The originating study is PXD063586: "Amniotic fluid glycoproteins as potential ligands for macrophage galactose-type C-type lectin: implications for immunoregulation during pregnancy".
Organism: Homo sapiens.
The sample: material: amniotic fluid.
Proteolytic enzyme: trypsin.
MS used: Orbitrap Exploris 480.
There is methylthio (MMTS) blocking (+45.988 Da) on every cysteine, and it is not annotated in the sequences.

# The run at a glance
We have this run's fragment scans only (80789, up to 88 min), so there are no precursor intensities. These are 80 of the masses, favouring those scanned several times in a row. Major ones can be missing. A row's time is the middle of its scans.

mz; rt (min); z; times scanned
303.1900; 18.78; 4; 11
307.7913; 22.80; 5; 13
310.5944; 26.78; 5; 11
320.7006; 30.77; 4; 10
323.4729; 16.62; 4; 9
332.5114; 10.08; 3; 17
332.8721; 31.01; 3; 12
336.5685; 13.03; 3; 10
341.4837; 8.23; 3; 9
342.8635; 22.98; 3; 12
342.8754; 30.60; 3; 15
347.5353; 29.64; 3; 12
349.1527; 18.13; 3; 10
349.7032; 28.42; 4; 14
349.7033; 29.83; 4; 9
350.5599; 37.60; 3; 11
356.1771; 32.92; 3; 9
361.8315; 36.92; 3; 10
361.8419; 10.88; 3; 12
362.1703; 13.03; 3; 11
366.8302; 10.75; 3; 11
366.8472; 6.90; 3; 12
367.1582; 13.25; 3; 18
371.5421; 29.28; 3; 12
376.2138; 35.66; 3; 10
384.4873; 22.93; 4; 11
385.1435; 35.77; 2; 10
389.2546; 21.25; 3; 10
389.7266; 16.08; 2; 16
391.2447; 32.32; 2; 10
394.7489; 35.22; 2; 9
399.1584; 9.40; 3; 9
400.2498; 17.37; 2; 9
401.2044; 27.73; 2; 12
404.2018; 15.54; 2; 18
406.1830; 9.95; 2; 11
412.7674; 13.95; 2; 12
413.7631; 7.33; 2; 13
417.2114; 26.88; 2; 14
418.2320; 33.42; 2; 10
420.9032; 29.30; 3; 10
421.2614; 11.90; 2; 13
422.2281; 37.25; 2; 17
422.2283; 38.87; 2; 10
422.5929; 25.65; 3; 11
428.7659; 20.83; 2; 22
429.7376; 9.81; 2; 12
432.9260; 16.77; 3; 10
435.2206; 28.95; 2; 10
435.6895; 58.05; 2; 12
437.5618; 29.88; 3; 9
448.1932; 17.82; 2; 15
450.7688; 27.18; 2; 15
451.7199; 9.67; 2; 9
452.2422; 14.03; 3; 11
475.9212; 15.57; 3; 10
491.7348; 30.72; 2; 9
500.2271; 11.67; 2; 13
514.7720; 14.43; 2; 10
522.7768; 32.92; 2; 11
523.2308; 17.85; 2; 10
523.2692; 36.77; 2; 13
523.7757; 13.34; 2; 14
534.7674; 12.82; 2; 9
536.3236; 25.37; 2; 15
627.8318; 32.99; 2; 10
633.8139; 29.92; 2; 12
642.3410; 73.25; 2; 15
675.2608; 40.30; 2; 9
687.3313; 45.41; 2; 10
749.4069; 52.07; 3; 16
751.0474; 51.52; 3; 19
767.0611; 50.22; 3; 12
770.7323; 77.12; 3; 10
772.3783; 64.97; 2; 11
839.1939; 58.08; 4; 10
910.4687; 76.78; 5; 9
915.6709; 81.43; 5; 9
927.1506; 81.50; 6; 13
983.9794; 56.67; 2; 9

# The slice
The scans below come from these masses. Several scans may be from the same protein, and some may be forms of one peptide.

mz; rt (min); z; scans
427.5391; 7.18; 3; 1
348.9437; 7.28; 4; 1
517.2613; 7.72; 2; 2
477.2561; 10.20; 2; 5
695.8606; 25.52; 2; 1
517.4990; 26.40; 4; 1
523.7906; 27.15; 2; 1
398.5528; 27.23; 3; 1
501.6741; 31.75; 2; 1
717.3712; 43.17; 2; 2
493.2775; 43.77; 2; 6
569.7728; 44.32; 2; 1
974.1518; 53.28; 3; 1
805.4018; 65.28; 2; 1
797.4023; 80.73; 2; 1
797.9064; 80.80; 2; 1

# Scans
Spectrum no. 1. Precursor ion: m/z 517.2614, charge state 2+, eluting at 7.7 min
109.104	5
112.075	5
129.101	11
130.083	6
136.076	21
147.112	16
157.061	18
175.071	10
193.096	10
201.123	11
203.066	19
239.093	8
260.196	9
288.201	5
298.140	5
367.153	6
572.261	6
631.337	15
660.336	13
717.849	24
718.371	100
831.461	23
Annotation: y_1-H2O (129.10) | y_1 (147.11) | a_2 (175.07) | int(LS) (201.12) | b_2 (203.07) | y_2 (260.20) | b_3-H2O (298.14) | y_5 (631.34) | y_6 (718.37) | y_7 (831.46)
Possible sequences:
#1 SDLSNQELK, probability 0.99

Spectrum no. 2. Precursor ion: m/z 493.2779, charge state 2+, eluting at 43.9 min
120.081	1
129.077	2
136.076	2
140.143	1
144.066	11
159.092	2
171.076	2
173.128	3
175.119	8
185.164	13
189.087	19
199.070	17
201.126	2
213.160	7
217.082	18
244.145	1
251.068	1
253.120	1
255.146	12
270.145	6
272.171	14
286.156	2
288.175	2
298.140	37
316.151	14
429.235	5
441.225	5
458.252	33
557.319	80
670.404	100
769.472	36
Annotation: immonium W (159.09) | y_1 (175.12) | int(VI-CO) (185.16) | a_2 (189.09) | b_2-H2O (199.07) | int(VI) (213.16) | b_2 (217.08) | y_2-NH3 (255.15) | y_2 (272.17) | int(VW) (286.16) | b_3-H2O (298.14) | b_3 (316.15) | b_4 (429.24) | y_3-NH3 (441.23) | y_3 (458.25) | y_4 (557.32) | y_5 (670.40) | y_6 (769.47)
Possible sequences:
#1 DTVIVWPR, probability 0.99

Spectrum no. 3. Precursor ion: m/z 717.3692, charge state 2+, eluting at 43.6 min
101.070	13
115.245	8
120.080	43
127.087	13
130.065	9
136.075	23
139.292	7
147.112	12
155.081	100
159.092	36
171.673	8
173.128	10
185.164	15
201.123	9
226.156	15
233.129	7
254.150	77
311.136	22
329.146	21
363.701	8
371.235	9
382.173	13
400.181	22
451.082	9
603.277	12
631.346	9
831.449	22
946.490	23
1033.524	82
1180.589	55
Relative to scan 1, the neutral mass is about 400.22 Da heavier. Shared peaks include scan 1's y_1, y_5 and y_7. Shifted by that mass: that scan's b_2 to 603.28 (b_6 here).
Annotation: immonium Q (101.07) | immonium F (120.08) | a_2 (127.09) | y_1 (147.11) | b_2 (155.08) | int(LS-CO) (173.13) | int(LS) (201.12) | a_3 (226.16) | b_3 (254.15) | y_3-H2O (371.24) | b_6 (603.28) | y_5 (631.35) | y_7 (831.45) | y_8 (946.49) | y_9 (1033.52) | y_10 (1180.59)
Possible sequences:
#1 (+26)-AGVFSDLSNQELK, probability 0.85
#2 none of these, probability 0.15

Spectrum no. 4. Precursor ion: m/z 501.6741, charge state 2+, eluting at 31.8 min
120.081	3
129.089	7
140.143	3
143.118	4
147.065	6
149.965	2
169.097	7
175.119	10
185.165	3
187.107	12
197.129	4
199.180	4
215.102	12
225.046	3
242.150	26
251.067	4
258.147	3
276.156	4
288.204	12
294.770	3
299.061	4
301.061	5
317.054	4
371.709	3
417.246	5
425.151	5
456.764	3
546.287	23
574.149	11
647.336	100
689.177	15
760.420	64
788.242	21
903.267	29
Annotation: a_2 (187.11) | b_2 (215.10) | y_2-H2O (258.15) | y_2 (276.16) | y_3 (425.15) | y_4 (574.15) | y_5 (689.18) | y_6 (788.24) | y_7 (903.27)
Possible sequences:
#1 VDVDCCEK, probability 0.99

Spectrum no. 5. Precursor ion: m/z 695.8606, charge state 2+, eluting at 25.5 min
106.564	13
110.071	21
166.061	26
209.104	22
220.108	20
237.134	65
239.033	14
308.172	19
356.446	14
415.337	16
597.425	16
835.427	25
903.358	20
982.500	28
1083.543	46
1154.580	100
Annotation: immonium H (110.07) | int(HA) (209.10) | b_2 (237.13) | b_3 (308.17) | y_7 (835.43) | y_8 (982.50) | y_9 (1083.54) | y_10 (1154.58)
Possible sequences:
#1 VHATFYTPEGLR, probability 0.90

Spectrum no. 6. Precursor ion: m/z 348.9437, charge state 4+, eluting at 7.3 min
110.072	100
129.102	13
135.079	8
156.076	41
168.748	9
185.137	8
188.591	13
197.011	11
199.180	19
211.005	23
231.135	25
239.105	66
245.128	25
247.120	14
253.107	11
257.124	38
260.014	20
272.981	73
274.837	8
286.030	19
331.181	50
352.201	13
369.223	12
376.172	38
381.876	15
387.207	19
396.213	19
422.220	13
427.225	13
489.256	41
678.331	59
Annotation: immonium H (110.07) | y_1 (156.08) | y_3-H2O^2 (188.59) | b_4^2 (245.13) | y_2 (257.12) | b_3 (352.20) | y_3-H2O (376.17) | y_7-H2O^2 (387.21) | y_7^2 (396.21) | y_11^3 (427.23) | b_4 (489.26) | y_6 (678.33)
Possible sequences:
#1 LHTHLIGNIHTH, probability 0.99

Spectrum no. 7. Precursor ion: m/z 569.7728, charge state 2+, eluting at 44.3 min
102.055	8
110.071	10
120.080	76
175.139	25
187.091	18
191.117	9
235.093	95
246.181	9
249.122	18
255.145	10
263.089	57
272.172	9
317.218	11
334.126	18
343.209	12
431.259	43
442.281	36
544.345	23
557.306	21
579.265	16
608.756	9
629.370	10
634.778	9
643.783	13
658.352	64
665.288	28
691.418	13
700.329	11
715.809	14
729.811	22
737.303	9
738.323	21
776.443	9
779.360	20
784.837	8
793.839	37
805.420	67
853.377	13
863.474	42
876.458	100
Annotation: immonium F (120.08) | a_2 (235.09) | int(FT) (249.12) | y_2-NH3 (255.15) | b_2 (263.09) | y_2 (272.17) | b_3 (334.13) | y_3 (343.21) | y_4 (442.28) | y_5 (557.31) | y_6 (658.35) | y_7 (805.42) | y_8 (876.46)
Possible sequences:
#1 CLAFTDVAPR, probability 0.99

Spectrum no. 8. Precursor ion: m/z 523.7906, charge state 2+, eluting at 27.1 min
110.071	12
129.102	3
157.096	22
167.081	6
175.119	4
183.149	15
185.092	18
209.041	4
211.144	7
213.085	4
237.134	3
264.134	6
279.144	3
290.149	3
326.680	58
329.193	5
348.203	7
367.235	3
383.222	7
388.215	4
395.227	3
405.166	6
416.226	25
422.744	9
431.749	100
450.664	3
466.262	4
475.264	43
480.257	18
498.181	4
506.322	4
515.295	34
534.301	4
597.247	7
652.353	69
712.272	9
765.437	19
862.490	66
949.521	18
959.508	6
Annotation: immonium H (110.07) | a_2 (157.10) | b_2-H2O (167.08) | y_1 (175.12) | int(PI-CO) (183.15) | b_2 (185.09) | int(PI) (211.14) | int(HV) (237.13) | b_3-H2O (264.13) | y_6^2 (326.68) | y_3 (329.19) | int(PIH) (348.20) | a_4 (367.24) | y_7^2 (383.22) | b_4 (395.23) | y_4 (416.23) | y_8-H2O^2 (422.74) | y_8^2 (431.75) | y_9-H2O^2 (466.26) | y_9^2 (475.26) | y_5 (515.30) | int(PIHVS) (534.30) | y_6 (652.35) | y_7 (765.44) | y_8 (862.49) | y_9 (949.52)
Possible sequences:
#1 PSPIHVSGPR, probability 0.99

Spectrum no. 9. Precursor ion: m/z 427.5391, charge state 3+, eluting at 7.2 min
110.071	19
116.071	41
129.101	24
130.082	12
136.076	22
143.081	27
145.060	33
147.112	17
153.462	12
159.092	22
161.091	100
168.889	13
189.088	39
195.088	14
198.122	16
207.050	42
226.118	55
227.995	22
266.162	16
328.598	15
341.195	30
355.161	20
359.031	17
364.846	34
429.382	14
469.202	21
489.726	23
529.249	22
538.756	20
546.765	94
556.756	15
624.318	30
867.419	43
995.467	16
Annotation: immonium H (110.07) | y_1-H2O (129.10) | y_1 (147.11) | immonium W (159.09) | a_2 (161.09) | b_2 (189.09) | int(GH) (195.09) | int(PQ-CO) (198.12) | int(PQ) (226.12) | y_2-H2O (266.16) | y_3 (341.20) | int(PQE) (355.16) | y_9^3 (364.85) | int(PQEN) (469.20) | y_8-NH3^2 (489.73) | y_9^2 (546.77) | y_5 (624.32) | y_7 (867.42) | y_8 (995.47)
Possible sequences:
#1 TSPQENPWGHK, probability 0.99

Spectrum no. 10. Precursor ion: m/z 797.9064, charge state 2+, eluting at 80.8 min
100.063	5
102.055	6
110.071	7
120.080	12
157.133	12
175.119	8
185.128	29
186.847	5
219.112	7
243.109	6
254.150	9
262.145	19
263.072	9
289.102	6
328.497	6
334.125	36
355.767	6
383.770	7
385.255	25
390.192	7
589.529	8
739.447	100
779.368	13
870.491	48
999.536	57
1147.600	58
Annotation: immonium E (102.06) | immonium F (120.08) | a_2 (157.13) | y_1 (175.12) | b_2 (185.13) | int(GVP) (254.15) | b_3 (334.13) | y_3 (385.26) | y_7 (739.45) | y_8 (870.49) | y_9 (999.54)
Possible sequences:
#1 ALCLFEMPTGVPLR selected as M+2, probability 0.99

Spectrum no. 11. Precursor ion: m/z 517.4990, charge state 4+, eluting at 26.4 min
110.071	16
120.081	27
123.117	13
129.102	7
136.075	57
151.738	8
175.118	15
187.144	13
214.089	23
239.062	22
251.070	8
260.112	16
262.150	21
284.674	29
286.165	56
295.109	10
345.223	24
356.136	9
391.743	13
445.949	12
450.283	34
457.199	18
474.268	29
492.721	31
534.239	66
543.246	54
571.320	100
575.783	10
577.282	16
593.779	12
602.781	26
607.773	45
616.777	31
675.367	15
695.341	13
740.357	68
Annotation: immonium H (110.07) | immonium F (120.08) | immonium Y (136.08) | y_1 (175.12) | y_5^2 (286.17) | y_3 (345.22) | b_3 (356.14) | b_8^2 (457.20) | y_4 (474.27) | b_9^2 (492.72) | b_10-H2O^2 (534.24) | b_10^2 (543.25) | y_5 (571.32) | b_11-H2O^2 (607.77) | b_11^2 (616.78)
Possible sequences:
#1 M(ox)HATGYVHATFYTPEGLR, probability 0.98

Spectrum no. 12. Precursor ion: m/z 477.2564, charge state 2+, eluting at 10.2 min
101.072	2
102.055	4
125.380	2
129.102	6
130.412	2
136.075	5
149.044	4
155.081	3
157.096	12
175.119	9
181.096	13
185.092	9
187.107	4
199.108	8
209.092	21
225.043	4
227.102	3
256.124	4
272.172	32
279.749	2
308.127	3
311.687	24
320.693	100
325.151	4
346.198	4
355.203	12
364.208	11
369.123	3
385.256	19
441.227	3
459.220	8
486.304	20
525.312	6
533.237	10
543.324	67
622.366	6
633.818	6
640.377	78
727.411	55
Annotation: a_1 (102.06) | int(PG) (155.08) | int(PS-CO) (157.10) | y_1 (175.12) | int(PS) (185.09) | a_2 (199.11) | b_2-H2O (209.09) | b_2 (227.10) | y_2 (272.17) | y_6-H2O^2 (311.69) | y_6^2 (320.69) | y_7-H2O^2 (355.20) | y_7^2 (364.21) | y_3 (385.26) | y_4 (486.30) | y_5-H2O (525.31) | y_5 (543.32) | y_6-H2O (622.37) | y_6 (640.38) | y_7 (727.41)
Possible sequences:
#1 EPSPGTLPR, probability 0.99

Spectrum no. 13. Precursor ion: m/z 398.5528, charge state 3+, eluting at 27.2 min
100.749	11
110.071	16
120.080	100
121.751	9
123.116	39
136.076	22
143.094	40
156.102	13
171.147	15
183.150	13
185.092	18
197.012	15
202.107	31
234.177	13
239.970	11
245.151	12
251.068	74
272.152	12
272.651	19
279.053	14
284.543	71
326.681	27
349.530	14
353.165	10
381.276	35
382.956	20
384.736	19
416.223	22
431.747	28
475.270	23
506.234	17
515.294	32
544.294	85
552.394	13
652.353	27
Compared with scan 8, this peptide measures about 147.07 Da heavier. Recurring here: that scan's y_4, y_5, y_6, y_6^2, y_8^2 and y_9^2.
Annotation: immonium H (110.07) | immonium F (120.08) | y_6^2 (326.68) | y_10^3 (349.53) | y_4 (416.22) | y_8^2 (431.75) | y_9^2 (475.27) | y_5 (515.29) | y_6 (652.35)
Possible sequences:
#1 FPSPIHVSGPR, probability 0.99

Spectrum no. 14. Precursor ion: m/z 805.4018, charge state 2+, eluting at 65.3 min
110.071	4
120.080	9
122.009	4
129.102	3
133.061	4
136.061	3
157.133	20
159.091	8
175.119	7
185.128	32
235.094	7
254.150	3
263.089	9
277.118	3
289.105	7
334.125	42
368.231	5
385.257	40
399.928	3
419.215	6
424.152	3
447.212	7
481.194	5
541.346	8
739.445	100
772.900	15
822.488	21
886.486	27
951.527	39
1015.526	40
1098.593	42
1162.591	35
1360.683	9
Annotation: immonium F (120.08) | a_2 (157.13) | y_1 (175.12) | b_2 (185.13) | int(LC-CO) (235.09) | int(GVP) (254.15) | int(LC) (263.09) | int(FE) (277.12) | b_3 (334.13) | y_3-NH3 (368.23) | y_3 (385.26) | a_4 (419.22) | int(FEM(ox)) (424.15) | b_4 (447.21) | y_5 (541.35) | y_7 (739.45) | p-CH4SO^2 (772.90) | y_8-CH4SO (822.49) | y_8 (886.49) | y_9-CH4SO (951.53) | y_9 (1015.53) | y_10-CH4SO (1098.59) | y_10 (1162.59) | y_12-CH4SO (1360.68)
Possible sequences:
#1 ALCLFEM(ox)PTGVPLR selected as M+1, probability 0.99

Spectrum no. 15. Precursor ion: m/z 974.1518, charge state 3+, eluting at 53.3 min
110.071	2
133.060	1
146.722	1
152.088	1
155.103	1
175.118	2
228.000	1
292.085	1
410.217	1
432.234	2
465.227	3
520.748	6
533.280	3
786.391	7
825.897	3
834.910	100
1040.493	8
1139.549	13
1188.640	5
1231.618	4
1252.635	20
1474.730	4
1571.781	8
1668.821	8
Annotation: immonium H (110.07) | y_1 (175.12) | y_3 (432.23) | b_9^2 (520.75) | y_4 (533.28) | y_13^2 (786.39) | y_14-H2O^2 (825.90) | y_14^2 (834.91) | b_9 (1040.49) | b_10 (1139.55) | b_11-CH4SO (1188.64) | y_10 (1231.62) | b_11 (1252.64) | y_12 (1474.73) | y_13 (1571.78) | y_14 (1668.82)
Possible sequences:
#1 LQIHSM(ox)ADQVLPPGWQEEQAITWAR, probability 0.90

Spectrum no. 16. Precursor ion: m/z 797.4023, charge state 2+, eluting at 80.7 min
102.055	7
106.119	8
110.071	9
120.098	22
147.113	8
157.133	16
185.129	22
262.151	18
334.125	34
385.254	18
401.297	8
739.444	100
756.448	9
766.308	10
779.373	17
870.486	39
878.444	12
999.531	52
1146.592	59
Annotation: immonium E (102.06) | a_2 (157.13) | b_2 (185.13) | b_3 (334.13) | y_3 (385.25) | y_7 (739.44) | y_8 (870.49) | y_9 (999.53) | y_10 (1146.59)
Possible sequences:
#1 ALCLFEMPTGVPLR selected as M+1, probability 0.99

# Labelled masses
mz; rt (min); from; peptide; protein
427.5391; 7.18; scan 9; TSPQENPWGHK; AOC1
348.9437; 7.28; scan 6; LHTHLIGNIHTH; AOC1
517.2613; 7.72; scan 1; SDLSNQELK; AOC1
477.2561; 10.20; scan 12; EPSPGTLPR; AOC1
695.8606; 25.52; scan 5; VHATFYTPEGLR; AOC1
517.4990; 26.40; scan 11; M(ox)HATGYVHATFYTPEGLR; AOC1
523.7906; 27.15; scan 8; PSPIHVSGPR; AOC1
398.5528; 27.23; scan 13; FPSPIHVSGPR; AOC1
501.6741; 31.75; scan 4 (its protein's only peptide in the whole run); VDVDCCEK; LY6H (rests on one peptide)
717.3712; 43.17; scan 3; (+26)-AGVFSDLSNQELK; AOC1
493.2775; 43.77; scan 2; DTVIVWPR; AOC1
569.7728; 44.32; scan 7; CLAFTDVAPR; AOC1
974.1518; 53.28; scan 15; LQIHSM(ox)ADQVLPPGWQEEQAITWAR; AOC1
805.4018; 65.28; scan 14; ALCLFEM(ox)PTGVPLR selected as M+1; AOC1
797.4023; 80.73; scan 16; ALCLFEMPTGVPLR selected as M+1; AOC1
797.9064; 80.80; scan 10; ALCLFEMPTGVPLR selected as M+2; AOC1

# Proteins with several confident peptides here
- Scans 1, 2, 3, 5, 6, 7, 8, 9, 10, 11, 12, 13, 14, 15 and 16: 13 peptides of Diamine oxidase [copper-containing] (AOC1, P19801). These scans cover residues 20-28, 30-42, 181-190, 291-301, 415-428, 479-496, 501-512, 580-590, 595-619 and 712-719 of its 751 residues.